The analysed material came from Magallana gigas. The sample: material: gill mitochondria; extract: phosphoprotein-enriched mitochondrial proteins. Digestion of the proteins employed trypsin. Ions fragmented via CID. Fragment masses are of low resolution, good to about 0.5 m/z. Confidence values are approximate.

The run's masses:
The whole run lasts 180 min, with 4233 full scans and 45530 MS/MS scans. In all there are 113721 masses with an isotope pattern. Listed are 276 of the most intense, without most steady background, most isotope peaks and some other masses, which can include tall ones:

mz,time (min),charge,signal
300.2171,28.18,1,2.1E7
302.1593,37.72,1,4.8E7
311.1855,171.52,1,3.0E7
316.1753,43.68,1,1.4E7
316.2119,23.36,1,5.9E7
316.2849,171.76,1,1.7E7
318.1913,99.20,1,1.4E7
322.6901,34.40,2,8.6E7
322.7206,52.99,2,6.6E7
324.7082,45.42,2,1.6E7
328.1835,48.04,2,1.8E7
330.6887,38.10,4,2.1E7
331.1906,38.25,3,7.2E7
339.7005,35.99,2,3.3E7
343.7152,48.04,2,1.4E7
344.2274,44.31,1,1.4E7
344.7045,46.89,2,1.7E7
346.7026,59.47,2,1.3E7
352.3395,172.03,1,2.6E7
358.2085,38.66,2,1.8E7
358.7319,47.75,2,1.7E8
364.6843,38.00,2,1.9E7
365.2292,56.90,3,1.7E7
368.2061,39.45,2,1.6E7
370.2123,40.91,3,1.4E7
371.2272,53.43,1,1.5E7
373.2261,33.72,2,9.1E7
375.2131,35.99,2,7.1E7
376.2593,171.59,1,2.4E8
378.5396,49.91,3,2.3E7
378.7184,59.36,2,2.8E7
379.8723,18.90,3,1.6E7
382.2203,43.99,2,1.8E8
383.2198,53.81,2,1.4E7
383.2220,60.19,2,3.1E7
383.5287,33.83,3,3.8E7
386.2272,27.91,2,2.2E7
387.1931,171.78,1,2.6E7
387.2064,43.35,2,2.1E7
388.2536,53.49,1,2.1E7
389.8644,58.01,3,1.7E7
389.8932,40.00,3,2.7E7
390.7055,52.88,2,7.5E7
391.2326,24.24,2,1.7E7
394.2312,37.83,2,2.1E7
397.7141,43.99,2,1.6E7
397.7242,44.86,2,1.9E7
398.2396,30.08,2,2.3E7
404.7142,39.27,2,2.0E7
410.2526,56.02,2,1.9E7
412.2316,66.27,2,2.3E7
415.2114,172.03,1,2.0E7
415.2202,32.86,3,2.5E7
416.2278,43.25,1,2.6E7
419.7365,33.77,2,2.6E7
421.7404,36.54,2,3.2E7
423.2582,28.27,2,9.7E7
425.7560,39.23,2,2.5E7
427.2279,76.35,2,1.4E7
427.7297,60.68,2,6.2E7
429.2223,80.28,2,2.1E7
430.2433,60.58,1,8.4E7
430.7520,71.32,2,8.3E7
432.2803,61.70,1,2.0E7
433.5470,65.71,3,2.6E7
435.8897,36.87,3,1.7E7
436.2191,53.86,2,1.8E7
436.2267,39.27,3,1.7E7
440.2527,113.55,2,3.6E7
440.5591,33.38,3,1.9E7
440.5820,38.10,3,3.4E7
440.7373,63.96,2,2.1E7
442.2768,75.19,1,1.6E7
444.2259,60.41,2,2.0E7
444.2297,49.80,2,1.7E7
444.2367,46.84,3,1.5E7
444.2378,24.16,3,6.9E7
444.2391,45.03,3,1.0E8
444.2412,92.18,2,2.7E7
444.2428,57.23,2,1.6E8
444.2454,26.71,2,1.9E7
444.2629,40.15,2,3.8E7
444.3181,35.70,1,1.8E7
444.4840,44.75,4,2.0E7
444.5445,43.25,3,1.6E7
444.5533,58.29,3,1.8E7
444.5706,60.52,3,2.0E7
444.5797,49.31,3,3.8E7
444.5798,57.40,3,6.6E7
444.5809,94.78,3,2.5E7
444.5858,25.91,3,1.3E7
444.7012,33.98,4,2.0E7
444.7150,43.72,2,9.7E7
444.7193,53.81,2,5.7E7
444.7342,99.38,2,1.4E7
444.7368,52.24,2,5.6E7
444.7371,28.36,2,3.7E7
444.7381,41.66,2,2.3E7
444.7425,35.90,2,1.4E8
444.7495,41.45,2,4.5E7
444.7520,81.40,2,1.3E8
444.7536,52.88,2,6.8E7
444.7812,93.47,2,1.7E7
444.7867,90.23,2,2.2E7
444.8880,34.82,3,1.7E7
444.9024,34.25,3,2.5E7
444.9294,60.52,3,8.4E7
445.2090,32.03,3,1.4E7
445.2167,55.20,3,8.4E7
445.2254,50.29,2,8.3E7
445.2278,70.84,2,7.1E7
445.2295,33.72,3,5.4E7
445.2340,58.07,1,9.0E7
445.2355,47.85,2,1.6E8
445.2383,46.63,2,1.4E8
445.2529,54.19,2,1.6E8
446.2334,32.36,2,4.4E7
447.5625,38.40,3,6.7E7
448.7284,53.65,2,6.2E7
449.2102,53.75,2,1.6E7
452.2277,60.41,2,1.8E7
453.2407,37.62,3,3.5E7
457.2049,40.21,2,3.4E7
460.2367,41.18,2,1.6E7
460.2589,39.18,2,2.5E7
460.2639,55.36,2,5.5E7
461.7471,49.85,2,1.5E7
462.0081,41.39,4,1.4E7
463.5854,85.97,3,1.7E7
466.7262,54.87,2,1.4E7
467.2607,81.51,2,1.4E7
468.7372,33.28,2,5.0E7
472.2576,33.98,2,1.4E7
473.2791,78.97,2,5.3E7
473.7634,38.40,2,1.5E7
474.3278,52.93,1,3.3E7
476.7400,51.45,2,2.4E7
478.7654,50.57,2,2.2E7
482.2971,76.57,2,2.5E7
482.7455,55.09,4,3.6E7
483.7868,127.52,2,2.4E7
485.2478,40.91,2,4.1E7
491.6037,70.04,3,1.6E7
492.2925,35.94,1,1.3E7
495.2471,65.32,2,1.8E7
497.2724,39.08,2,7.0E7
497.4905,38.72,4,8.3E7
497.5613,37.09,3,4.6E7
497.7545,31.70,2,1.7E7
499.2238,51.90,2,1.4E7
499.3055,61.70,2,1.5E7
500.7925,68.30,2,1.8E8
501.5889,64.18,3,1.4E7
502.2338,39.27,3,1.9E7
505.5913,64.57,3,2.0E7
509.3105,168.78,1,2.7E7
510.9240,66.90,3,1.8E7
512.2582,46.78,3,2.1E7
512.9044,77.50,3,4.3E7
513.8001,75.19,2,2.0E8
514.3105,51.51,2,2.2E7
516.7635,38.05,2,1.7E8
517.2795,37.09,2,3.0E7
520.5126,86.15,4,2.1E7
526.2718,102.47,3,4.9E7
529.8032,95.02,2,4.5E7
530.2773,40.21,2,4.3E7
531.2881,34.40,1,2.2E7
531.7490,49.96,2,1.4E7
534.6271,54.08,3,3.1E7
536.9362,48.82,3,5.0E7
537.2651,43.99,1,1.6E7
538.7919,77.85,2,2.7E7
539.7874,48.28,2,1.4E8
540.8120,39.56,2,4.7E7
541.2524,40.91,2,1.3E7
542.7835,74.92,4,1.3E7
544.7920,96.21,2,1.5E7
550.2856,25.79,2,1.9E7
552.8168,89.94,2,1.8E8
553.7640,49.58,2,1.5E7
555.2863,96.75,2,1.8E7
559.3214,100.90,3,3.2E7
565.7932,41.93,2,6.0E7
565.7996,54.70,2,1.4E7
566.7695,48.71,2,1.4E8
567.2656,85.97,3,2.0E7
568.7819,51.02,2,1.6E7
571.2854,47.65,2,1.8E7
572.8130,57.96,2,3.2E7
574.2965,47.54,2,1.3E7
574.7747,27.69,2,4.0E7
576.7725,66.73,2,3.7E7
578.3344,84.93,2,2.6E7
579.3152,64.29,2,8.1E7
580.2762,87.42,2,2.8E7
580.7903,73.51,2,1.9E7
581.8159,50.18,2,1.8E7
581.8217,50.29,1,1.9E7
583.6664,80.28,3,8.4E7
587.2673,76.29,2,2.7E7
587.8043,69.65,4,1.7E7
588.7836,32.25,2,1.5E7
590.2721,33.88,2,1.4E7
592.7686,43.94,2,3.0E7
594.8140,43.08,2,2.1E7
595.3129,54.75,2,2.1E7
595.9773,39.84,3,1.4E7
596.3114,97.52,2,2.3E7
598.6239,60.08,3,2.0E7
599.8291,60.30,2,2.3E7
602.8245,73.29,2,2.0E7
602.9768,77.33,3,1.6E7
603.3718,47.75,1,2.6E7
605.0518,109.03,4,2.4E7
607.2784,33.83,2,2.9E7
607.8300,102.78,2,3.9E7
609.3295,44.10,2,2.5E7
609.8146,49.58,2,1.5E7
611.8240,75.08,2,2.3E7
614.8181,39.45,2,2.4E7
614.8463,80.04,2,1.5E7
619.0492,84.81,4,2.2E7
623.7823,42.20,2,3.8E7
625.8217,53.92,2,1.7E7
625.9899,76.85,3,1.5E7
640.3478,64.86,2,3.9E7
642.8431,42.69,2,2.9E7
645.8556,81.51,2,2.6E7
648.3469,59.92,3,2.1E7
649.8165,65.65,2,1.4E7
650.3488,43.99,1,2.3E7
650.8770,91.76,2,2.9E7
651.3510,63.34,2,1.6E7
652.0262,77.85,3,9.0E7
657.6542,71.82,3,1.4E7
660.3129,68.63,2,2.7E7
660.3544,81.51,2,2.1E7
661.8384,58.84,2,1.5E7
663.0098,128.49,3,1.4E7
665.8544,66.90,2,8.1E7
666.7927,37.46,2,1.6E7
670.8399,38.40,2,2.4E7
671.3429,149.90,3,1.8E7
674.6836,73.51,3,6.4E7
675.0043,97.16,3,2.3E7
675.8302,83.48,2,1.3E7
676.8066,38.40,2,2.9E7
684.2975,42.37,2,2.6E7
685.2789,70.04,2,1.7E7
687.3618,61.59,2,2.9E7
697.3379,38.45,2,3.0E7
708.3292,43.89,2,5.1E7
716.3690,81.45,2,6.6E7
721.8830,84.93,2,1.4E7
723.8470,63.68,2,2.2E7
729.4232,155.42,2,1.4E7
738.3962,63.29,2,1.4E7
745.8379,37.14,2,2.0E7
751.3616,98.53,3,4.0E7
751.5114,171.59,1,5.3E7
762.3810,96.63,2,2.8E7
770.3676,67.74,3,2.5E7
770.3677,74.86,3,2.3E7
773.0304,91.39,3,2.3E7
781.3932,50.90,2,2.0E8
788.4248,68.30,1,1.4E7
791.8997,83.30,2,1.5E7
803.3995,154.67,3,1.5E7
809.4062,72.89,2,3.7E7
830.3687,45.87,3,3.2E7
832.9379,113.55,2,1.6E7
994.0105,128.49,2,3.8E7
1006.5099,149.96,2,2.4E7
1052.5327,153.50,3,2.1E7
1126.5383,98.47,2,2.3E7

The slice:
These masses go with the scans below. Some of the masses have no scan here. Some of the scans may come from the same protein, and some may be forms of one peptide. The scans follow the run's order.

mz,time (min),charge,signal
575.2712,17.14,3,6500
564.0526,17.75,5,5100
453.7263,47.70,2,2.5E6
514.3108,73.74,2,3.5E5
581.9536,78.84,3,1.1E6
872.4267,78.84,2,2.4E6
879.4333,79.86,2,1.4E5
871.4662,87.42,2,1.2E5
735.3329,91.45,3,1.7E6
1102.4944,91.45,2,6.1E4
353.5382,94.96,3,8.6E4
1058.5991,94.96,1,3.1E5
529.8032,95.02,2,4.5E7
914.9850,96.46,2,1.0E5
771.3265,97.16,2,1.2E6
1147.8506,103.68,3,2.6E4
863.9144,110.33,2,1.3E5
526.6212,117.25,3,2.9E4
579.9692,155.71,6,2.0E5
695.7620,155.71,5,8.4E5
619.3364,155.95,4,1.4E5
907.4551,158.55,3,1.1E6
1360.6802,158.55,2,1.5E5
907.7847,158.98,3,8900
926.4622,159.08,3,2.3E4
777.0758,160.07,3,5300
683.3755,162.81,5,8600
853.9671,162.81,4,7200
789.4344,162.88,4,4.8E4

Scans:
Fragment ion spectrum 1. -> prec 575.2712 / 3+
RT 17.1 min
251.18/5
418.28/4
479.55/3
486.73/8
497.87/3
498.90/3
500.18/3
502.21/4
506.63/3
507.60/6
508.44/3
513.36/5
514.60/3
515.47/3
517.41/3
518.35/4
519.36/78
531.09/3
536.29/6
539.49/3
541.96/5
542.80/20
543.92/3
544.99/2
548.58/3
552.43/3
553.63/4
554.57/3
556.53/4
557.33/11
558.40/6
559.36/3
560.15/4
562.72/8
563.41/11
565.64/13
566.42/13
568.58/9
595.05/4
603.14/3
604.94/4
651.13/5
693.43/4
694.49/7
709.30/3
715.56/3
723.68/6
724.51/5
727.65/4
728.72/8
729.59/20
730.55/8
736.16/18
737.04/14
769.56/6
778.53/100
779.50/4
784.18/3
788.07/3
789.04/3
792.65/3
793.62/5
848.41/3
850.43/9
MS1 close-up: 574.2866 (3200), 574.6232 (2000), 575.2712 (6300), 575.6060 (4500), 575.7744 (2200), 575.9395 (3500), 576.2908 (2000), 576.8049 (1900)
Fragment annotation: no assignments
Peptide: unidentified

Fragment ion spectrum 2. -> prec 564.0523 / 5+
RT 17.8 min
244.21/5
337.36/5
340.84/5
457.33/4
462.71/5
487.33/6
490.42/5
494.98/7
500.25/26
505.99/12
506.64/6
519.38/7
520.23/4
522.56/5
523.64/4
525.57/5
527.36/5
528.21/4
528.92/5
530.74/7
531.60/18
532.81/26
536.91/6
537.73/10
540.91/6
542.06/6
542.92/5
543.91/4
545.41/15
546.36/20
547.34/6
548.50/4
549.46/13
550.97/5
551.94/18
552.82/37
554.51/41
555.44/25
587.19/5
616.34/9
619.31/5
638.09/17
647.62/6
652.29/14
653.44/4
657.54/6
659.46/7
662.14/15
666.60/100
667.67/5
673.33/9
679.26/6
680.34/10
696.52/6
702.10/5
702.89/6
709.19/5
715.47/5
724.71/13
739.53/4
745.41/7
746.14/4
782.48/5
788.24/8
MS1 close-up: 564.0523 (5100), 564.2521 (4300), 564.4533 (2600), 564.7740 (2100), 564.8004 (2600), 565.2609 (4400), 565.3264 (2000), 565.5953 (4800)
Fragment annotation: 487.33 y4 | 616.34 y5 +E | 673.33 y6 +G | 545.41 y10++ | 554.51 y15+++
Peptide: GPGGGE[+14.0157]QEEDGEKKEEGEGTEGEDKPK, probability 0.15 or GPGGGEQE[+14.0157]EDGEKKEEGEGTEGEDKPK, probability 0.15 or GPGGGEQEED[+14.0157]GEKKEEGEGTEGEDKPK, probability 0.10 or GPGGGEQEEDGE[+14.0157]KKEEGEGTEGEDKPK, probability 0.10
The doubt is over which residue is modified.

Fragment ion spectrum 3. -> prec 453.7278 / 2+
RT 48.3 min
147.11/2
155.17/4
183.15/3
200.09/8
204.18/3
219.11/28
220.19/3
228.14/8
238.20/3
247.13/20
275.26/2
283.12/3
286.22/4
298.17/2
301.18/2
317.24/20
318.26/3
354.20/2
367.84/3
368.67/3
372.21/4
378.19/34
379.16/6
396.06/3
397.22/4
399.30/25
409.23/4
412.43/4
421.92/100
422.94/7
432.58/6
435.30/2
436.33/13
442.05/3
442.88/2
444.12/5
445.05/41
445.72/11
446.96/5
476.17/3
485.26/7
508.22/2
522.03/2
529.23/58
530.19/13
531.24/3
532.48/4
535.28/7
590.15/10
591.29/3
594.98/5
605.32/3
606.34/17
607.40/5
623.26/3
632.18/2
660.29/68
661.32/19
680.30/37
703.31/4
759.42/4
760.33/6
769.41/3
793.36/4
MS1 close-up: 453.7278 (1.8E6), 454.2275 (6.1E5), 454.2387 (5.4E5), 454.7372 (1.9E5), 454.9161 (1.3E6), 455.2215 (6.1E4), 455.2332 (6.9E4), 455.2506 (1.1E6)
Fragment annotation: 147.11 y1 +K | 204.18 y2 +G | 317.24 y3 +I | 529.23 y5 +PD | 660.29 y6 +M | 759.42 y7 +V | 247.13 b2 +M[+15.9949]V | 378.19 b3 +M | 590.15 b5 +PD | 703.31 b6 +I | 760.33 b7 +G | 219.11 a2 | 445.05 parent-H2O++ | 379.16 b3 isotope | 530.19 y5 isotope | 591.29 b5 isotope | 661.32 y6 isotope
Peptide: M[+15.9949]VMPDIGK, probability 0.90

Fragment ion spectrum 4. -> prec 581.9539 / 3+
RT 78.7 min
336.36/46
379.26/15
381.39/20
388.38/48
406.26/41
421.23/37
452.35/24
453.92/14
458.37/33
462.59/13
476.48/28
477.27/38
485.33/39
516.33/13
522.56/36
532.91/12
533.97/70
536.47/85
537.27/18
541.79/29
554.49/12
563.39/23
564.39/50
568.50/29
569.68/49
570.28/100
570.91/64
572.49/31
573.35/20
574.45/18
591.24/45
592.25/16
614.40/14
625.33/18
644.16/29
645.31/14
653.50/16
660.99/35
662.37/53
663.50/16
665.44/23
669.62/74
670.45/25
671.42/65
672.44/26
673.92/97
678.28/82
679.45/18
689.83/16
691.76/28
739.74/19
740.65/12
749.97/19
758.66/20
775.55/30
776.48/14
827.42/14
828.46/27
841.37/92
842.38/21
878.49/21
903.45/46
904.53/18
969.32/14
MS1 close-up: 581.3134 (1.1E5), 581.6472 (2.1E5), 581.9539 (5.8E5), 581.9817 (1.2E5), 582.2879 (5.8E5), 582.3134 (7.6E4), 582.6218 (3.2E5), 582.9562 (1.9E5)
Fragment annotation: 406.26 y3 +C[+57.0215]AR | 477.27 y4 +A | 591.24 y5 +N | 678.28 y6 +S | 841.37 y7 +Y | 421.23 y7++ | 485.33 y8++ +Q | 541.79 y9++ +I | 673.92 y11++ +TY | 662.37 b6 | 775.55 b7 +I | 388.38 b7++ | 903.45 b8 +Q | 452.35 b8++ | 533.97 b9++ +Y | 379.26 b7-H2O++ | 568.50 b10-H2O++ | 625.33 b11-H2O++ | 660.99 b12-H2O++ | 749.97 b13++ or y13-H2O++ | 592.25 y5 isotope | 663.50 b6 isotope | 679.45 y6 isotope | 776.48 b7 isotope | 842.38 y7 isotope | 904.53 b8 isotope
Peptide: QVGLTYIQYSNAC[+57.0215]AR, probability 0.99

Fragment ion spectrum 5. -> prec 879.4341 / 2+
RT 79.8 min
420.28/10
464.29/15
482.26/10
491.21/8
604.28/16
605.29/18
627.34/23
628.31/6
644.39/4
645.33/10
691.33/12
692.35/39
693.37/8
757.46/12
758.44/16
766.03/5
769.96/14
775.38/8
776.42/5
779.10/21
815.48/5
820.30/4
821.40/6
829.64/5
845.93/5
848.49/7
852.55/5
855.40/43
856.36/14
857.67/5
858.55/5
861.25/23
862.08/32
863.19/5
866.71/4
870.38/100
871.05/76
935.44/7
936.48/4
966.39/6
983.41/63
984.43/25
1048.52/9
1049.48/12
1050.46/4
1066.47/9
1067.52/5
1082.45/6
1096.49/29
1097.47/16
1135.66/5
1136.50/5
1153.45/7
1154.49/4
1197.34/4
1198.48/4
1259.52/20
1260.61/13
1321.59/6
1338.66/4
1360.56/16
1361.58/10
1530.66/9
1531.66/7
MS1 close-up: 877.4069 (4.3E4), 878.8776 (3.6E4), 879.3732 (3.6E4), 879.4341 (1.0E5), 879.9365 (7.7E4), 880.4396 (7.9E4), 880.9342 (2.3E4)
Compared with scan 4, this peptide measures about 14.01 Da heavier. Recurring here: that scan's b7. Moved by the same mass: scan 4's y3 to 420.28, y4 to 491.21, y5 to 605.29, y6 to 692.35, y7 to 855.40.
Fragment annotation: 420.28 y3 +C[+71.0371]AR | 491.21 y4 +A | 605.29 y5 +N | 692.35 y6 +S | 855.40 y7 +Y | 983.41 y8 +Q | 1096.49 y9 +I | 1259.52 y10 +Y | 1360.56 y11 +T | 1530.66 y13 +GL | 766.03 y13++ | 815.48 y14++ +V | 775.38 b7 | 1066.47 b9 +QY | 1153.45 b10 +S | 1338.66 b12 +NA | 966.39 y8-NH3 | 482.26 b5-NH3 | 644.39 b6-H2O | 645.33 b6-NH3 | 758.44 b7-NH3 | 1048.52 b9-H2O | 1049.48 b9-NH3 | 1135.66 b10-H2O | 1136.50 b10-NH3 | 1321.59 b12-NH3 | 870.38 parent-H2O++ | 693.37 y6 isotope | 776.42 b7 isotope | 856.36 y7 isotope | 984.43 y8 isotope | 1050.46 b9-NH3 isotope | 1067.52 b9 isotope | 1097.47 y9 isotope | 1154.49 b10 isotope | 1260.61 y10 isotope | 1361.58 y11 isotope | 1531.66 y13 isotope
Peptide: QVGLTYIQYSNAC[+71.0371]AR, probability 0.70

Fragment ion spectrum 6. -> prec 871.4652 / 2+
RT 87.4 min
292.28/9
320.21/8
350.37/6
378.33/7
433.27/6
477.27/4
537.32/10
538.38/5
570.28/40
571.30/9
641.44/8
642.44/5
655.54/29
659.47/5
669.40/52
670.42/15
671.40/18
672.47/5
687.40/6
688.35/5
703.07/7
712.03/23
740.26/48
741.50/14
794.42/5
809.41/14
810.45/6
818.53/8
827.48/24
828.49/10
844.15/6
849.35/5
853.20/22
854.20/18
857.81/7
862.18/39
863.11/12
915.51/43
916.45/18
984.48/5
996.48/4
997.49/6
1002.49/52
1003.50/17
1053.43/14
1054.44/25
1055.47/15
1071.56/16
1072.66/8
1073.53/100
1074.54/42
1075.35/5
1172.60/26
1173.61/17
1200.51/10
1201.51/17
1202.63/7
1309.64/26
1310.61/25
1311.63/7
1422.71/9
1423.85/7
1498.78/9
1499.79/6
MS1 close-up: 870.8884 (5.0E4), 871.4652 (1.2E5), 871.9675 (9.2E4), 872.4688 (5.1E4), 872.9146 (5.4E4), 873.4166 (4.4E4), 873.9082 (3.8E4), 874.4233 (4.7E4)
Fragment annotation: 671.40 y6 | 818.53 y7 +F | 915.51 y8 +P | 1002.49 y9 +S | 1073.53 y10 +A | 537.32 y10++ | 1172.60 y11 +V | 1309.64 y12 +H | 655.54 y12++ | 1422.71 y13 +I | 712.03 y13++ | 320.21 b2 +[+57.0215]-YV | 433.27 b3 +I | 570.28 b4 +H | 669.40 b5 +V | 740.26 b6 +A | 827.48 b7 +S | 1071.56 b9 +PF | 1498.78 b13 | 984.48 y9-H2O | 809.41 b7-H2O | 292.28 a2 | 641.44 a5 | 862.18 parent-H2O++ | 571.30 b4 isotope | 670.42 b5 isotope | 672.47 y6 isotope | 810.45 b7-H2O isotope | 828.49 b7 isotope | 916.45 y8 isotope | 1003.50 y9 isotope | 1072.66 b9 isotope | 1074.54 y10 isotope | 1173.61 y11 isotope | 1310.61 y12 isotope | 1423.85 y13 isotope | 1499.79 b13 isotope
Peptide: [+57.0215]-YVIHVASPFPTQTPK, probability 0.65

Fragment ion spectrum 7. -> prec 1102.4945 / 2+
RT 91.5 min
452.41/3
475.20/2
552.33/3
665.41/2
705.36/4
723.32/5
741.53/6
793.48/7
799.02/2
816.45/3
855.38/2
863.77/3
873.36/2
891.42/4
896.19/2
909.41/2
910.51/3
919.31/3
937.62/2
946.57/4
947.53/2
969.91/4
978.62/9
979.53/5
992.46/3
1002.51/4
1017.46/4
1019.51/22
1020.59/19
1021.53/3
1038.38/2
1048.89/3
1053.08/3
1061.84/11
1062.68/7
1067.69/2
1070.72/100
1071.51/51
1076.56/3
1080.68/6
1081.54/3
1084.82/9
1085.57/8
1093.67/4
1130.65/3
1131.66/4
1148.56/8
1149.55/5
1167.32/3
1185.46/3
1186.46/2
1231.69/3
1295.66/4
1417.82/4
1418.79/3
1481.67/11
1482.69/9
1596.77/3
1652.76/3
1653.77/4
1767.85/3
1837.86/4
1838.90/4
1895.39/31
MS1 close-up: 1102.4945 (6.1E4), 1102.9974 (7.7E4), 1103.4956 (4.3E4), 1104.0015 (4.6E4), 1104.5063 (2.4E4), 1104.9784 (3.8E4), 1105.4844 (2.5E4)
Fragment annotation: 552.33 y5 | 665.41 y6 +L | 793.48 y7 +K | 1019.51 y9 +PE | 1148.56 y10 +E | 1295.66 y11 +M[+15.9949] | 1481.67 y12 +W | 741.53 y12++ | 1596.77 y13 +D | 799.02 y13++ | 978.62 y16++ +TEE | 723.32 b6 | 909.41 b7 +W | 1185.46 b9 +M[+15.9949]E | 1652.76 b13 | 1002.51 y9-NH3 | 1130.65 y10-H2O | 1131.66 y10-NH3 | 705.36 b6-H2O | 891.42 b7-H2O | 1038.38 b8-H2O | 1093.67 parent-H2O++ | 1149.55 y10 isotope | 1186.46 b9 isotope | 1482.69 y12 isotope
Peptide: TFTEEDWM[+15.9949]EPEKLNAYGK, probability 0.99

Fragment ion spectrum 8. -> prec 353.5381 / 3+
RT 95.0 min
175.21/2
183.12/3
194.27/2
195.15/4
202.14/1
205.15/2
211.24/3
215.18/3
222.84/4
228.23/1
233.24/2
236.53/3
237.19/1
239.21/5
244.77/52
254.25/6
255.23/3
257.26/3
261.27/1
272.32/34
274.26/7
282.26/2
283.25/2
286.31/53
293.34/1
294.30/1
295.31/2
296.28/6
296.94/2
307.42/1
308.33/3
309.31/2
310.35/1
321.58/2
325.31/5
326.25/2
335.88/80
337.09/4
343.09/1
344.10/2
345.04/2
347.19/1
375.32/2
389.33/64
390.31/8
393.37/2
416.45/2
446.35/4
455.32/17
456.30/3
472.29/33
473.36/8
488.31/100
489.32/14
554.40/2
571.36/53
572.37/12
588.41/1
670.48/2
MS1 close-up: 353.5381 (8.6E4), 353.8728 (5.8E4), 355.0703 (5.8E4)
Fragment annotation: 274.26 y2 +VR | 389.33 y3 +D | 195.15 y3++ | 488.31 y4 +V | 244.77 y4++ | 416.45 y7++ +FPV | 375.32 b3 +LNF | 472.29 b4 +P | 571.36 b5 +V | 286.31 b5++ | 335.88 b6++ +V | 393.37 b7++ +D | 455.32 b4-NH3 | 390.31 y3 isotope | 456.30 b4-NH3 isotope | 489.32 y4 isotope | 572.37 b5 isotope
Peptide: LNFPVVDVR, probability 0.99

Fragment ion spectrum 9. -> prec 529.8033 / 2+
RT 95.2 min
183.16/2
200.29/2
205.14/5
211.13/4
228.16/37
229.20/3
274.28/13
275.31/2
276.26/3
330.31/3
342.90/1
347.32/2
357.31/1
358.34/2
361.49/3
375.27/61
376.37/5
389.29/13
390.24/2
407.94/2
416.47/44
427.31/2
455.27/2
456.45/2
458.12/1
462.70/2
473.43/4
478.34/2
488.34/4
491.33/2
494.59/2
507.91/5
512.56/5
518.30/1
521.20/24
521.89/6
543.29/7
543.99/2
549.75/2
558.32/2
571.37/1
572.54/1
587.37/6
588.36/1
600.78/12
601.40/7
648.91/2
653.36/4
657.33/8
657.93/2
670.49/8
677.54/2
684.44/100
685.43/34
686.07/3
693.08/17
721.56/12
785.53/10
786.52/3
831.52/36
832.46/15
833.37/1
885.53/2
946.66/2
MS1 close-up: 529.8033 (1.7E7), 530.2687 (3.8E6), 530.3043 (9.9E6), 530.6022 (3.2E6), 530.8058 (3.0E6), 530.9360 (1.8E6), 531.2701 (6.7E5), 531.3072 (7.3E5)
The same neutral mass as scan 8, at another charge and at about the same time. The peaks in common include that scan's b3, b5, y2, y3, y4 and y7++.
Fragment annotation: 274.28 y2 +VR | 389.29 y3 +D | 488.34 y4 +V | 587.37 y5 +V | 684.44 y6 +P | 831.52 y7 +F | 416.47 y7++ | 473.43 y8++ +N | 228.16 b2 +LN | 375.27 b3 +F | 571.37 b5 +PV | 670.49 b6 +V | 785.53 b7 +D | 211.13 b2-NH3 | 455.27 b4-NH3 | 653.36 b6-NH3 | 376.37 b3 isotope | 390.24 y3 isotope | 588.36 y5 isotope | 685.43 y6 isotope | 786.52 b7 isotope | 832.46 y7 isotope
Peptide: LNFPVVDVR, probability 0.99

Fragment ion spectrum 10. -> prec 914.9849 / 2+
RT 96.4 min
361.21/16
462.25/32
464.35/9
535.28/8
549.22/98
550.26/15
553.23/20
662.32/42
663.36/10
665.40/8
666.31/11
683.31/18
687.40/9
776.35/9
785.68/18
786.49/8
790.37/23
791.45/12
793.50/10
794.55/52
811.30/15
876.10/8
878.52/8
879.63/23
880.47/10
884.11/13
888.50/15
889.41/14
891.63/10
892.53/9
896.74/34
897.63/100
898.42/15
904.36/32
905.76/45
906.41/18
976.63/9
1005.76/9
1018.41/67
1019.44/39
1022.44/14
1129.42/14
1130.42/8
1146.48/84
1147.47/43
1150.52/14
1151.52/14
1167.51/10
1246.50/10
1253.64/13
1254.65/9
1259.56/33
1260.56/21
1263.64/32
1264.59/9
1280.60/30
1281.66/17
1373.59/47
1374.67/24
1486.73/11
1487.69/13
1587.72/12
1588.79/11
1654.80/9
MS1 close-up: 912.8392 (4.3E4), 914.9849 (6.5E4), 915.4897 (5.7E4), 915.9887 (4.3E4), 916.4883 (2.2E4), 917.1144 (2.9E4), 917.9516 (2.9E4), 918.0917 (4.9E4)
Fragment annotation: 361.21 y2 +WR | 462.25 y3 +T | 549.22 y4 +S | 662.32 y5 +L | 790.37 y6 +Q | 904.36 y7 +N | 1018.41 y8 +N | 1146.48 y9 +Q | 1259.56 y10 +L | 1373.59 y11 +N | 687.40 y11++ | 1486.73 y12 +L | 1587.72 y13 +T | 794.55 y13++ | 683.31 b6 | 811.30 b7 +Q | 1167.51 b10 +NNQ | 1280.60 b11 +L | 1654.80 b14 +STW | 1129.42 y9-NH3 | 553.23 b5-NH3 | 665.40 b6-H2O | 666.31 b6-NH3 | 1022.44 b9-NH3 | 1150.52 b10-NH3 | 1263.64 b11-NH3 | 905.76 parent-H2O++ | 550.26 y4 isotope | 663.36 y5 isotope | 791.45 y6 isotope | 1019.44 y8 isotope | 1130.42 y9-NH3 isotope | 1147.47 y9 isotope | 1260.56 y10 isotope | 1264.59 b11-NH3 isotope | 1281.66 b11 isotope | 1374.67 y11 isotope | 1487.69 y12 isotope | 1588.79 y13 isotope
Peptide: LQTLNLQNNQLSTWR, probability 0.99

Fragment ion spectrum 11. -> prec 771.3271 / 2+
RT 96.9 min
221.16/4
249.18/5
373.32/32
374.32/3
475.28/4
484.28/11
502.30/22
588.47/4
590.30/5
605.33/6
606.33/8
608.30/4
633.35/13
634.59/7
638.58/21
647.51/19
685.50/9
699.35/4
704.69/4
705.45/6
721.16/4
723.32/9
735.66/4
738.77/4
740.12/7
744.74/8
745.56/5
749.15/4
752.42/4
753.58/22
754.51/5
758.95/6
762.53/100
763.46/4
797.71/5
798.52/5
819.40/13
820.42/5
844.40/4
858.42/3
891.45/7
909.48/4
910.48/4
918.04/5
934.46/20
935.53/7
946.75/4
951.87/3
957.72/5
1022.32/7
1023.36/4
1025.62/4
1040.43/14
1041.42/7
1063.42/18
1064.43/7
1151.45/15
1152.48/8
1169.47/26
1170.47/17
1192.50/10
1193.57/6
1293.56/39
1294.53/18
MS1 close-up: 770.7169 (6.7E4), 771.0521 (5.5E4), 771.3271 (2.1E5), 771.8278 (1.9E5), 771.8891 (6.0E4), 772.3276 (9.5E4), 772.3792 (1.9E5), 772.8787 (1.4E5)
Compared with scan 7, the neutral mass is about 662.33 Da lighter. The peaks in common include that scan's b6 and b7. Moved by the same mass, divided by the ion's charge: that scan's y11 to 633.35 (y5 here), y12 to 819.40 (y6 here), y13 to 934.46 (y7 here), y16++ to 647.51 (y10++ here).
Fragment annotation: 373.32 y3 +PEK | 502.30 y4 +E | 633.35 y5 +M | 819.40 y6 +W | 934.46 y7 +D | 1063.42 y8 +E | 1192.50 y9 +E | 1293.56 y10 +T | 647.51 y10++ | 249.18 b2 +TF | 608.30 b5 +TEE | 723.32 b6 +D | 909.48 b7 +W | 1040.43 b8 +M | 1169.47 b9 +E | 484.28 y4-H2O | 590.30 b5-H2O | 891.45 b7-H2O | 1022.32 b8-H2O | 1151.45 b9-H2O | 221.16 a2 | 762.53 parent-H2O++ | 374.32 y3 isotope | 820.42 y6 isotope | 935.53 y7 isotope | 1023.36 b8-H2O isotope | 1041.42 b8 isotope | 1064.43 y8 isotope | 1152.48 b9-H2O isotope | 1170.47 b9 isotope | 1193.57 y9 isotope | 1294.53 y10 isotope
Peptide: TFTEEDWMEPEK, probability 0.99

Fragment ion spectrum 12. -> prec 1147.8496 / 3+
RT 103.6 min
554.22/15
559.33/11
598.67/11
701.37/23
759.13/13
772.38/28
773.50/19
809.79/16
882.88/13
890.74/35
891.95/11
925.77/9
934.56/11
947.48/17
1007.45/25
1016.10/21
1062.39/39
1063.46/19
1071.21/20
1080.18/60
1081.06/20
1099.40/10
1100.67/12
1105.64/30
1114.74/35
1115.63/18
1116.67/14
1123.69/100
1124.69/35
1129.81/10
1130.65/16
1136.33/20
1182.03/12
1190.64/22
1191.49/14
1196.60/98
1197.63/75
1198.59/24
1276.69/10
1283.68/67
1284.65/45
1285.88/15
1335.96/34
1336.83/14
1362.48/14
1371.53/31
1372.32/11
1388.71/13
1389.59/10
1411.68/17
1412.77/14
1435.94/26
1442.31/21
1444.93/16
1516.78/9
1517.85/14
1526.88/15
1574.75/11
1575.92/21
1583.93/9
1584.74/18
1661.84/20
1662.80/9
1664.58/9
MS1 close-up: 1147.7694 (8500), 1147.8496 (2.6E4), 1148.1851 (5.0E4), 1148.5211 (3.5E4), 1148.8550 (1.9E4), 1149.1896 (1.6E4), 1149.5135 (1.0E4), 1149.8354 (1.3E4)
Fragment annotation: 554.22 y4 | 701.37 y5 +F | 772.38 y6 +A | 1099.40 y10 | 1196.60 y11 +P | 1283.68 y12 +S | 1411.68 y13 +Q | 1574.75 y14 +Y | 1661.84 y15 +S | 1190.64 y22++ | 1276.69 y24++ +GD | 1442.31 y27++ +PAY | 559.33 b4 | 947.48 b8 | 1062.39 b9 +D | 1388.71 b13 | 1516.78 b14 +Q | 759.13 b14++ | 890.74 b16++ +TY | 934.56 b17++ +S | 1016.10 b18++ +Y | 1080.18 b19++ +Q | 1123.69 b20++ +S | 1335.96 b25++ | 1444.93 b27++ +AF | 1583.93 b29++ +YD | 1071.21 b19-H2O++ | 1114.74 b20-H2O++ | 1371.53 b26++ or b13-NH3 | 1063.46 b9 isotope | 1197.63 y11 isotope | 1284.65 y12 isotope | 1389.59 b13 isotope | 1412.77 y13 isotope | 1662.80 y15 isotope
Peptide: SEWRPAYGDPTGAQTYSYQSPGGNVAFYDTR, probability 0.99

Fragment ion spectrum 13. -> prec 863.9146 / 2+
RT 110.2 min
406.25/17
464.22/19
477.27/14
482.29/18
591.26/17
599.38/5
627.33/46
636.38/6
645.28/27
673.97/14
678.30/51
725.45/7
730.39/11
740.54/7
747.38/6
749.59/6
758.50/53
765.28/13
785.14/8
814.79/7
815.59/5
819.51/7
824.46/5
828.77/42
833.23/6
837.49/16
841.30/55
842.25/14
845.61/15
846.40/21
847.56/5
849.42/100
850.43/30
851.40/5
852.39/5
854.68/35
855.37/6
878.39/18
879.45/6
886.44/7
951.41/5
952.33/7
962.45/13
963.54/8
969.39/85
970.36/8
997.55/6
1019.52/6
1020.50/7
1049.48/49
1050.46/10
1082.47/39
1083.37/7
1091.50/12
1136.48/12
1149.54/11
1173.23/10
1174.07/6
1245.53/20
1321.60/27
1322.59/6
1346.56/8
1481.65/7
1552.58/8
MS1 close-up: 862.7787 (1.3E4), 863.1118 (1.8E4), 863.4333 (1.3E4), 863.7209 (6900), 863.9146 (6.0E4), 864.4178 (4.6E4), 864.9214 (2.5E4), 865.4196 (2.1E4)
Relative to scan 4, the neutral mass is about 17.03 Da lighter. The peaks in common include that scan's y3, y4, y5, y6, y7 and y11++. Moved by the same mass: scan 4's b6 to 645.28, b7 to 758.50, b8 to 886.44.
Fragment annotation: 406.25 y3 +C[+57.0215]AR | 477.27 y4 +A | 591.26 y5 +N | 678.30 y6 +S | 841.30 y7 +Y | 969.39 y8 +Q | 1082.47 y9 +I | 1245.53 y10 +Y | 1346.56 y11 +T | 673.97 y11++ | 482.29 b5 | 645.28 b6 +Y | 758.50 b7 +I | 886.44 b8 +Q | 1049.48 b9 +Y | 1136.48 b10 +S | 1321.60 b12 +NA | 1481.65 b13 +C[+57.0215] | 1552.58 b14 +A | 951.41 y8-H2O | 952.33 y8-NH3 | 464.22 b5-H2O | 627.33 b6-H2O | 730.39 y12++ or a7 | 854.68 parent-H2O++ | 842.25 y7 isotope | 970.36 y8 isotope | 1050.46 b9 isotope | 1083.37 y9 isotope | 1322.59 b12 isotope
Peptide: [-17.0265]-QVGLTYIQYSNAC[+57.0215]AR, probability 0.99

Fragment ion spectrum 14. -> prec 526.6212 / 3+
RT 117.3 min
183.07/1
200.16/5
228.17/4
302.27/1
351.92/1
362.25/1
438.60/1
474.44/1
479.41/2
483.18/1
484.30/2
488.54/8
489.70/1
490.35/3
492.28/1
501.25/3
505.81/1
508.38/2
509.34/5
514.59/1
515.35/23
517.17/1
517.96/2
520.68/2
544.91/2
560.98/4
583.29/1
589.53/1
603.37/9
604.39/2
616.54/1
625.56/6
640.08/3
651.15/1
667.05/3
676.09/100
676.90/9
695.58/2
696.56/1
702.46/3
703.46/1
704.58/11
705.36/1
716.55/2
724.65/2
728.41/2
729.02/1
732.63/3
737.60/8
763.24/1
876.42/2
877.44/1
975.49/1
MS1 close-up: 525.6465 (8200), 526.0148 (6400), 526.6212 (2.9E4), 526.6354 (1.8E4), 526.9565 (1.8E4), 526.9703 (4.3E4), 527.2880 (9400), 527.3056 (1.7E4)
Fragment annotation: 490.35 y4 | 603.37 y5 +L | 702.46 y6 +V | 640.08 y11++ | 704.58 y12++ +E | 876.42 b8 | 488.54 b9++ +V | 695.58 y12-H2O++ | 479.41 b9-H2O++ | 604.39 y5 isotope | 703.46 y6 isotope | 877.44 b8 isotope
Peptide: GIETFSQLVLQQSK, probability 0.99

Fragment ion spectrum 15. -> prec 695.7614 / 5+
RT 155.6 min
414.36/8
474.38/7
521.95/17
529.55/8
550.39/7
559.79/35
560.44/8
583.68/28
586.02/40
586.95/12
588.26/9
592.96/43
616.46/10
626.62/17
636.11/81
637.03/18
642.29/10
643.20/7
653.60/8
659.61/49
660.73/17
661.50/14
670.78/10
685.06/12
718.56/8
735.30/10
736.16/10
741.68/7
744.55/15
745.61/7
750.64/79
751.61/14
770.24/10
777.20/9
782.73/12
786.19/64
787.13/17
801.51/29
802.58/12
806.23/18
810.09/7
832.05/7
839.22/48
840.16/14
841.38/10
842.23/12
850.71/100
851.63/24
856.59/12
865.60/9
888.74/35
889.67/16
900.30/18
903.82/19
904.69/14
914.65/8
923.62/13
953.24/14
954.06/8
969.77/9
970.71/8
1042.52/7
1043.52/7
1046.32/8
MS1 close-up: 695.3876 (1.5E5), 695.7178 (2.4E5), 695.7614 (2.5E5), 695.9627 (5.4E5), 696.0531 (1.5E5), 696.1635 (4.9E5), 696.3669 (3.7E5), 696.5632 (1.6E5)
Fragment annotation: 414.36 y4 | 1042.52 y9 | 586.02 y10++ +K | 750.64 y13++ +DLT | 786.19 y14++ +A | 850.71 y15++ +E | 900.30 y16++ +V | 856.59 b7 | 839.22 b14++ | 888.74 b15++ +V | 592.96 b15+++ | 953.24 b16++ +E | 659.61 b17+++ +A | 1046.32 b18++ +D | 636.11 b16+++ or y11++
Peptide: LKELC[+57.0215]PDAKHELELVEADLTKPESWEPAVK, probability 0.90

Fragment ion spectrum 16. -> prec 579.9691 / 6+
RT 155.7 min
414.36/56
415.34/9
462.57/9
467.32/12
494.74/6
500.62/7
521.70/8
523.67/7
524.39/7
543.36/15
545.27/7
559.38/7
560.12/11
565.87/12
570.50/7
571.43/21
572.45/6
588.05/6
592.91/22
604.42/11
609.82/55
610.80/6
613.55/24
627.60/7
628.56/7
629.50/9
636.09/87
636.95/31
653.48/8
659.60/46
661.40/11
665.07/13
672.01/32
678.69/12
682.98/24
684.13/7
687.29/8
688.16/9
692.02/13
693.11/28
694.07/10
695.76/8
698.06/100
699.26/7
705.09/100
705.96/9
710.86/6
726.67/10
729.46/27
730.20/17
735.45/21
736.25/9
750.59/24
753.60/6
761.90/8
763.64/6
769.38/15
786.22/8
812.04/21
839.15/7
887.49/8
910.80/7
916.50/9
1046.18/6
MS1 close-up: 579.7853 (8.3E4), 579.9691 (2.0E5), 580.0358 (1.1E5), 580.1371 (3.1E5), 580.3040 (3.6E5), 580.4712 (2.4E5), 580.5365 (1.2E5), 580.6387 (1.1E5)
Same neutral mass as scan 15, at another charge and at about the same time. The peaks in common include that scan's b15+++, b17+++, b18++, y4, y13++ and y14++.
Fragment annotation: 414.36 y4 | 543.36 y5 +E | 729.46 y6 +W | 693.11 y12++ | 750.59 y13++ +D | 786.22 y14++ +A | 661.40 b11++ | 592.91 b15+++ | 636.09 b16+++ +E | 659.60 b17+++ +A | 1046.18 b18++ +D | 698.06 b18+++ | 769.38 b20+++ +LT | 812.04 b21+++ +K | 467.32 b4-NH3 | 415.34 y4 isotope
Peptide: LKELC[+57.0215]PDAKHELELVEADLTKPESWEPAVK, probability 0.90

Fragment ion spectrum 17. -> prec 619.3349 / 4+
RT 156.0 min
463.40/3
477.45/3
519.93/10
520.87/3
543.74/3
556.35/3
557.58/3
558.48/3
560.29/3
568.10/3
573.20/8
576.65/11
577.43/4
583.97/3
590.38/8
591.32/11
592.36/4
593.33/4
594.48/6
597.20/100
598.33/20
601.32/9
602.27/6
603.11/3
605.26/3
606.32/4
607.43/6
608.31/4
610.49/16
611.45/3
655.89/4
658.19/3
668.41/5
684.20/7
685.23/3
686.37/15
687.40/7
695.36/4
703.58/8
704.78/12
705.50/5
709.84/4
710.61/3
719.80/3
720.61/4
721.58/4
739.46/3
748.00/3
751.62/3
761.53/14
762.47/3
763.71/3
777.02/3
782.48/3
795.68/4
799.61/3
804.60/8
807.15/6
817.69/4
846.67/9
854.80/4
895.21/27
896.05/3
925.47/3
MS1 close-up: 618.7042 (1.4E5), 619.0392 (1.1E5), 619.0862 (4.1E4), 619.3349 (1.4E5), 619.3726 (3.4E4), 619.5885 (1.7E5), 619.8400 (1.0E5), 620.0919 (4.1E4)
Fragment annotation: 704.78 y13++ | 761.53 y14++ +L | 846.67 y16++ +GI | 895.21 y17++ +P | 597.20 y17+++ | 573.20 b5 | 686.37 b6 +L | 591.32 b11++ or y17-H2O+++ | 687.40 b6 isotope
Peptide: QIAEMLPGILNQLGAESFSSLKK, probability 0.90

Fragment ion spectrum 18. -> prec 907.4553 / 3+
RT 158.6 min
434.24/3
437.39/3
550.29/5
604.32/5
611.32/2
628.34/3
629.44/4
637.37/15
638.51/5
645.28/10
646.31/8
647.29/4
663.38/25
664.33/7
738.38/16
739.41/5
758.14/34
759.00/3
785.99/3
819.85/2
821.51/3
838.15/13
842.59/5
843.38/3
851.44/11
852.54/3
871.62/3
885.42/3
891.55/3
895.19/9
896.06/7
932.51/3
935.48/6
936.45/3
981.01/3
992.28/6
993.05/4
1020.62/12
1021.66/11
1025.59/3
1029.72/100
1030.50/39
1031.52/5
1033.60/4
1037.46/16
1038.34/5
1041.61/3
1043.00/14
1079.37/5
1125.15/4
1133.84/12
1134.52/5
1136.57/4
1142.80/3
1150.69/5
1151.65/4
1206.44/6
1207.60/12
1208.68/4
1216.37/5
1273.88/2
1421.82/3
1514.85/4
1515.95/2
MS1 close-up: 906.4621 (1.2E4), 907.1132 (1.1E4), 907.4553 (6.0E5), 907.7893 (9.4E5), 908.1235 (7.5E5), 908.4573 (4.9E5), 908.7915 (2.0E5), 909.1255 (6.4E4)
Fragment annotation: 437.39 y3 +FDR | 550.29 y4 +L | 637.37 y5 +S | 738.38 y6 +T | 851.44 y7 +L | 1037.46 y8 +W | 1150.69 y9 +L | 1514.85 y13 | 758.14 y13++ | 838.15 y14++ +C[+57.0215] | 895.19 y15++ +N | 981.01 y17++ +TA | 1029.72 y18++ +P | 663.38 b6 | 932.51 b9 +PTA | 1206.44 b11 +NC[+57.0215] | 785.99 b15++ | 842.59 b16++ +L | 935.48 b17++ +W | 1043.00 b19++ +LT | 1142.80 b21++ +SL | 645.28 b6-H2O | 1133.84 b21-H2O++ | 1020.62 y18-H2O++ or y8-NH3 | 1207.60 b22-H2O++ or b22-NH3++ | 638.51 y5 isotope | 664.33 b6 isotope | 739.41 y6 isotope | 852.54 y7 isotope | 1038.34 y8 isotope | 1151.65 y9 isotope | 1515.95 y13 isotope
Peptide: TQGYNVPTANC[+57.0215]PGPILWLTSLFDR, probability 0.99

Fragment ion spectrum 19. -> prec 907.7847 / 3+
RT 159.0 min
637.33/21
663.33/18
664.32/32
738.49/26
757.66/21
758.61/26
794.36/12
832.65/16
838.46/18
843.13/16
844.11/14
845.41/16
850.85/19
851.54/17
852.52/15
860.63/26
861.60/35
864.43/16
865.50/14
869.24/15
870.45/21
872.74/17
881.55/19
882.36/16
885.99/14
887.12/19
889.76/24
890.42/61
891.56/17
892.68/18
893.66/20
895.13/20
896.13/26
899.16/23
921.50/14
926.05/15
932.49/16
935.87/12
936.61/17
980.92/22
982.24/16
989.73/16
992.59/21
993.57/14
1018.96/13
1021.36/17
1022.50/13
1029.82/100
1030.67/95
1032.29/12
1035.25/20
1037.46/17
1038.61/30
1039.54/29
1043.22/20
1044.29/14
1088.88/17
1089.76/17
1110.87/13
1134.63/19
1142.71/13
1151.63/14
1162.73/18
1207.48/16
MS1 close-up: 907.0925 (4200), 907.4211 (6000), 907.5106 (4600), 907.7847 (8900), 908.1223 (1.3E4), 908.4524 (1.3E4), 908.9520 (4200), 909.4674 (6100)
Fragment annotation: 637.33 y5 | 738.49 y6 +T | 851.54 y7 +L | 1037.46 y8 +W | 1029.82 y18++ | 663.33 b6 | 861.60 b8 +PT | 932.49 b9 +A | 1207.48 b11 +N[+0.9840]C[+57.0215] | 843.13 b16++ | 992.59 b18++ +WL | 1043.22 b19++ +T
Peptide: TQGYNVPTAN[+0.9840]C[+57.0215]PGPILWLTSLFDR, probability 0.30 or TQGYN[+0.9840]VPTANC[+57.0215]PGPILWLTSLFDR, probability 0.20 or TQ[+0.9840]GYNVPTANC[+57.0215]PGPILWLTSLFDR, probability 0.10
The doubt is over which residue is modified.

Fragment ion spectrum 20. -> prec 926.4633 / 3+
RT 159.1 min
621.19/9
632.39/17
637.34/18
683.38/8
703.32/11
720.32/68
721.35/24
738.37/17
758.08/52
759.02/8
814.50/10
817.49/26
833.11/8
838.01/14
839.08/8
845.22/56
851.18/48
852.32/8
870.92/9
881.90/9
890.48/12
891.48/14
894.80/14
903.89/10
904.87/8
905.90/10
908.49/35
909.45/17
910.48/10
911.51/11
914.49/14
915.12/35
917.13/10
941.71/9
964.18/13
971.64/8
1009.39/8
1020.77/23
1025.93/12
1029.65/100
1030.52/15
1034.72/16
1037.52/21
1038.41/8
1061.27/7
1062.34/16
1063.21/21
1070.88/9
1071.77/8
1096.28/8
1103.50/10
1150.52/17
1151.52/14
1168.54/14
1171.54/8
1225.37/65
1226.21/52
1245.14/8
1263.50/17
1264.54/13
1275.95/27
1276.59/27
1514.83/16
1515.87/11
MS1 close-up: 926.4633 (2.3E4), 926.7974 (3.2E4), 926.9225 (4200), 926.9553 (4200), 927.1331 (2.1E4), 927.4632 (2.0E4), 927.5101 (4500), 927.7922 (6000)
Against scan 18, the neutral mass is about 57.02 Da heavier. Shared peaks include that scan's y5, y6, y8, y9, y13, y14++ and y18++. Moved by the same mass, divided by the ion's charge: scan 18's b6 to 720.32, b11 to 1263.50, b15++ to 814.50, b16++ to 870.92, b17++ to 964.18.
Fragment annotation: 637.34 y5 | 738.37 y6 +T | 1037.52 y8 +WL | 1150.52 y9 +L | 1514.83 y13 | 838.01 y14++ +C[+57.0215] | 1029.65 y18++ | 621.19 b5 | 720.32 b6 +V | 817.49 b7 +P | 1103.50 b10 +TAN | 1263.50 b11 +C[+57.0215] | 814.50 b15++ | 870.92 b16++ +L | 964.18 b17++ +W | 1171.54 b21++ | 703.32 b6-NH3 | 632.39 y10++ or b11++ | 758.08 y13++ or b14++ | 1020.77 b18++ or y18-H2O++ | 1038.41 y8 isotope | 1151.52 y9 isotope | 1264.54 b11 isotope | 1515.87 y13 isotope
Peptide: [+57.0215]-TQGYNVPTANC[+57.0215]PGPILWLTSLFDR, probability 0.65

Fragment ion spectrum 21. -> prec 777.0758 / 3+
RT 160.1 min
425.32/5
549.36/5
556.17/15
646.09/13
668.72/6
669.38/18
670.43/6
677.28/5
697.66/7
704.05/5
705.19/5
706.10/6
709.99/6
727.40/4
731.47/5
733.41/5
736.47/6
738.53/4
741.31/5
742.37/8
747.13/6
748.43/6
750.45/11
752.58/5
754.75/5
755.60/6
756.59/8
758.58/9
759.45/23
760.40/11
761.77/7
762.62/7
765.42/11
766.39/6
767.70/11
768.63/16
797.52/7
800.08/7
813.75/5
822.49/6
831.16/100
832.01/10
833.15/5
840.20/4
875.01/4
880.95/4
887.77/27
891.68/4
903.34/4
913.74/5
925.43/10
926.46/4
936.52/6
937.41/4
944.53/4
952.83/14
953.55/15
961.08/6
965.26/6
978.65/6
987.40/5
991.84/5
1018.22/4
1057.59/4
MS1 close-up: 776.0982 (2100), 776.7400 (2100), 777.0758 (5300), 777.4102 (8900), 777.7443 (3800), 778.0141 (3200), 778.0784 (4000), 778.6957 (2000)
Fragment annotation: 925.43 y9 | 831.16 y16++ | 887.77 y17++ +L | 952.83 y18++ +M | 556.17 b5 | 669.38 b6 +L | 936.52 b9 +PGI | 670.43 b6 isotope | 926.46 y9 isotope | 937.41 b9 isotope
Peptide: [-17.0265]-QIAEMLPGILNQLGAESFSSLK, probability 0.90

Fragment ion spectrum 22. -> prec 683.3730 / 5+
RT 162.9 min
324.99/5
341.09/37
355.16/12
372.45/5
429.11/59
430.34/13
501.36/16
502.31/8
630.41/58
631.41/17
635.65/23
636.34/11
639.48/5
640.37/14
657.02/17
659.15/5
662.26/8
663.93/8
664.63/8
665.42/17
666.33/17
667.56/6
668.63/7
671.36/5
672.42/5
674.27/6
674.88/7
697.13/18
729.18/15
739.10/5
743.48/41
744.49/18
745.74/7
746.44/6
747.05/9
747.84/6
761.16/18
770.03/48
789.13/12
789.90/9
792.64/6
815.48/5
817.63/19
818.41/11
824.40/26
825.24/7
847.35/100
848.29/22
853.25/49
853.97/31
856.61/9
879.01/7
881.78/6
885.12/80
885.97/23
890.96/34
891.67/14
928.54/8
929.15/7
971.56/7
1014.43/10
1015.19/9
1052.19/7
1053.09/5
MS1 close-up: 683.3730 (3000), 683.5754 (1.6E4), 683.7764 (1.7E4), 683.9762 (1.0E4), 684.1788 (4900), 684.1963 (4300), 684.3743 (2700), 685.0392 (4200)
Fragment annotation: 501.36 y5 | 630.41 y6 +E | 743.48 y7 +I | 372.45 y7++ | 856.61 y8 +L | 429.11 y8++ | 770.03 b20+++ | 853.25 b22+++ +YS | 890.96 b23+++ +L | 1014.43 b27+++ | 631.41 y6 isotope | 744.49 y7 isotope
Peptide: MKDVLQITPHEIKDTLIEMAYSLIEAGLIK, probability 0.90

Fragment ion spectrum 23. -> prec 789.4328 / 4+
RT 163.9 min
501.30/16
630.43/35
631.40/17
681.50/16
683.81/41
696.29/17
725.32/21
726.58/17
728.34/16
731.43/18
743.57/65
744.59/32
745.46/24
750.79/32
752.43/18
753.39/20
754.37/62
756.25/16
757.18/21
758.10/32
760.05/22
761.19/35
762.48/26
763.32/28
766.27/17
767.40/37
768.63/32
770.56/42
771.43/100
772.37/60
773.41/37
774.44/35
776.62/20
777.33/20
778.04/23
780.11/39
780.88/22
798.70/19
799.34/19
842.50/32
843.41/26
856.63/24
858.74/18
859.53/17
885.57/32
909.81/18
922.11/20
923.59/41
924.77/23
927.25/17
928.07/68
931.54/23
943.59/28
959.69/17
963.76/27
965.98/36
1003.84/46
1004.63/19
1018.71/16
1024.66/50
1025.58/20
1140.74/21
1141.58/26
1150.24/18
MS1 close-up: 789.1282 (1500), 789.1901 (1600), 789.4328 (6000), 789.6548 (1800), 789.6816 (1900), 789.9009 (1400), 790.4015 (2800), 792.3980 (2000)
Fragment annotation: 501.30 y5 | 630.43 y6 +E | 743.57 y7 +I | 856.63 y8 +L | 943.59 y9 +S | 767.40 b7 | 923.59 b16++ | 1024.66 b18++ +MA | 928.07 b25+++ | 631.40 y6 isotope | 744.59 y7 isotope
Peptide: DVLQITPHEIKDTLIEMAYSLIEAGLIK via the M+1 peak, probability 0.90

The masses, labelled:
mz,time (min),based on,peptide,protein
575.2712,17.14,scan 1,unlabelled,-
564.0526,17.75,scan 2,GPGGGE[+14.0157]QEEDGEKKEEGEGTEGEDKPK (only a guess),"NAD-dependent epimerase/dehydratase domain-containing protein (A0A8W8IFN0), if the peptide is right"
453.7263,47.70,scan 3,M[+15.9949]VMPDIGK,NAD-dependent epimerase/dehydratase domain-containing protein (A0A8W8IFN0)
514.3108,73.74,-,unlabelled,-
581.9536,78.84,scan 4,QVGLTYIQYSNAC[+57.0215]AR,"ATP synthase subunit epsilon, mitochondrial (A0A8W8LH83)"
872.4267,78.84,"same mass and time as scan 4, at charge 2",QVGLTYIQYSNAC[+57.0215]AR,"ATP synthase subunit epsilon, mitochondrial (A0A8W8LH83)"
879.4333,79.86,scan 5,QVGLTYIQYSNAC[+71.0371]AR (uncertain),"ATP synthase subunit epsilon, mitochondrial (A0A8W8LH83), if the peptide is right"
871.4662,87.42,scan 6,[+57.0215]-YVIHVASPFPTQTPK (uncertain),"NAD-dependent epimerase/dehydratase domain-containing protein (A0A8W8IFN0), if the peptide is right"
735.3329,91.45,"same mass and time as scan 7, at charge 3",TFTEEDWM[+15.9949]EPEKLNAYGK,NAD-dependent epimerase/dehydratase domain-containing protein (A0A8W8IFN0)
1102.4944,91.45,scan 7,TFTEEDWM[+15.9949]EPEKLNAYGK,NAD-dependent epimerase/dehydratase domain-containing protein (A0A8W8IFN0)
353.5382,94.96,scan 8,LNFPVVDVR,NAD-dependent epimerase/dehydratase domain-containing protein (A0A8W8IFN0)
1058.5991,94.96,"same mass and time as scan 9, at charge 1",LNFPVVDVR,NAD-dependent epimerase/dehydratase domain-containing protein (A0A8W8IFN0)
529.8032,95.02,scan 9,LNFPVVDVR,NAD-dependent epimerase/dehydratase domain-containing protein (A0A8W8IFN0)
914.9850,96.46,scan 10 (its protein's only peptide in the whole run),LQTLNLQNNQLSTWR,TIR domain-containing protein (A0A8W8JDC2) (rests on one peptide)
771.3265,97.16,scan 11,TFTEEDWMEPEK,NAD-dependent epimerase/dehydratase domain-containing protein (A0A8W8IFN0)
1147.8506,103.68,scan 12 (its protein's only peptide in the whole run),SEWRPAYGDPTGAQTYSYQSPGGNVAFYDTR,von Willebrand factor D and EGF domain-containing protein (A0A8W8ILS9) (rests on one peptide)
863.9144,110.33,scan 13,[-17.0265]-QVGLTYIQYSNAC[+57.0215]AR,"ATP synthase subunit epsilon, mitochondrial (A0A8W8LH83)"
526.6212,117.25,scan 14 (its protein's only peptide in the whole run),GIETFSQLVLQQSK,beta-N-acetylhexosaminidase (K1QHI3) (rests on one peptide)
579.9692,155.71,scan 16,LKELC[+57.0215]PDAKHELELVEADLTKPESWEPAVK,NAD-dependent epimerase/dehydratase domain-containing protein (A0A8W8IFN0)
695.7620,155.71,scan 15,LKELC[+57.0215]PDAKHELELVEADLTKPESWEPAVK,NAD-dependent epimerase/dehydratase domain-containing protein (A0A8W8IFN0)
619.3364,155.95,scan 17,QIAEMLPGILNQLGAESFSSLKK,Transcription factor BTF3 (K1R3T3)
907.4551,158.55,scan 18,TQGYNVPTANC[+57.0215]PGPILWLTSLFDR,NAD-dependent epimerase/dehydratase domain-containing protein (A0A8W8IFN0)
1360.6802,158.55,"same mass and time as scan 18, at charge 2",TQGYNVPTANC[+57.0215]PGPILWLTSLFDR,NAD-dependent epimerase/dehydratase domain-containing protein (A0A8W8IFN0)
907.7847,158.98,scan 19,TQGYNVPTAN[+0.9840]C[+57.0215]PGPILWLTSLFDR (only a guess),"NAD-dependent epimerase/dehydratase domain-containing protein (A0A8W8IFN0), if the peptide is right"
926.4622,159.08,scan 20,[+57.0215]-TQGYNVPTANC[+57.0215]PGPILWLTSLFDR (uncertain),"NAD-dependent epimerase/dehydratase domain-containing protein (A0A8W8IFN0), if the peptide is right"
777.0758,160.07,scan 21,[-17.0265]-QIAEMLPGILNQLGAESFSSLK,Transcription factor BTF3 (K1R3T3)
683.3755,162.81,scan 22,MKDVLQITPHEIKDTLIEMAYSLIEAGLIK,NAD-dependent epimerase/dehydratase domain-containing protein (A0A8W8IFN0)
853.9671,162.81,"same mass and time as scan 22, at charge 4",MKDVLQITPHEIKDTLIEMAYSLIEAGLIK,NAD-dependent epimerase/dehydratase domain-containing protein (A0A8W8IFN0)
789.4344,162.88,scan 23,DVLQITPHEIKDTLIEMAYSLIEAGLIK via the M+1 peak,NAD-dependent epimerase/dehydratase domain-containing protein (A0A8W8IFN0)

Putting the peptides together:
- Scans 3, 7, 8, 9, 11, 15, 16, 18, 22 and 23: 8 peptides of NAD-dependent epimerase/dehydratase domain-containing protein (A0A8W8IFN0, Magallana gigas). These scans cover residues 154-183, 250-267, 329-337, 379-402, 406-413 and 422-451 of its 550 residues. Scans 2, 6, 19 and 20 may belong here too.
- Scans 17 and 21: 2 peptides of Transcription factor BTF3 (CGI_10019268, K1R3T3, Magallana gigas). These scans cover residues 109-131 of its 170 residues.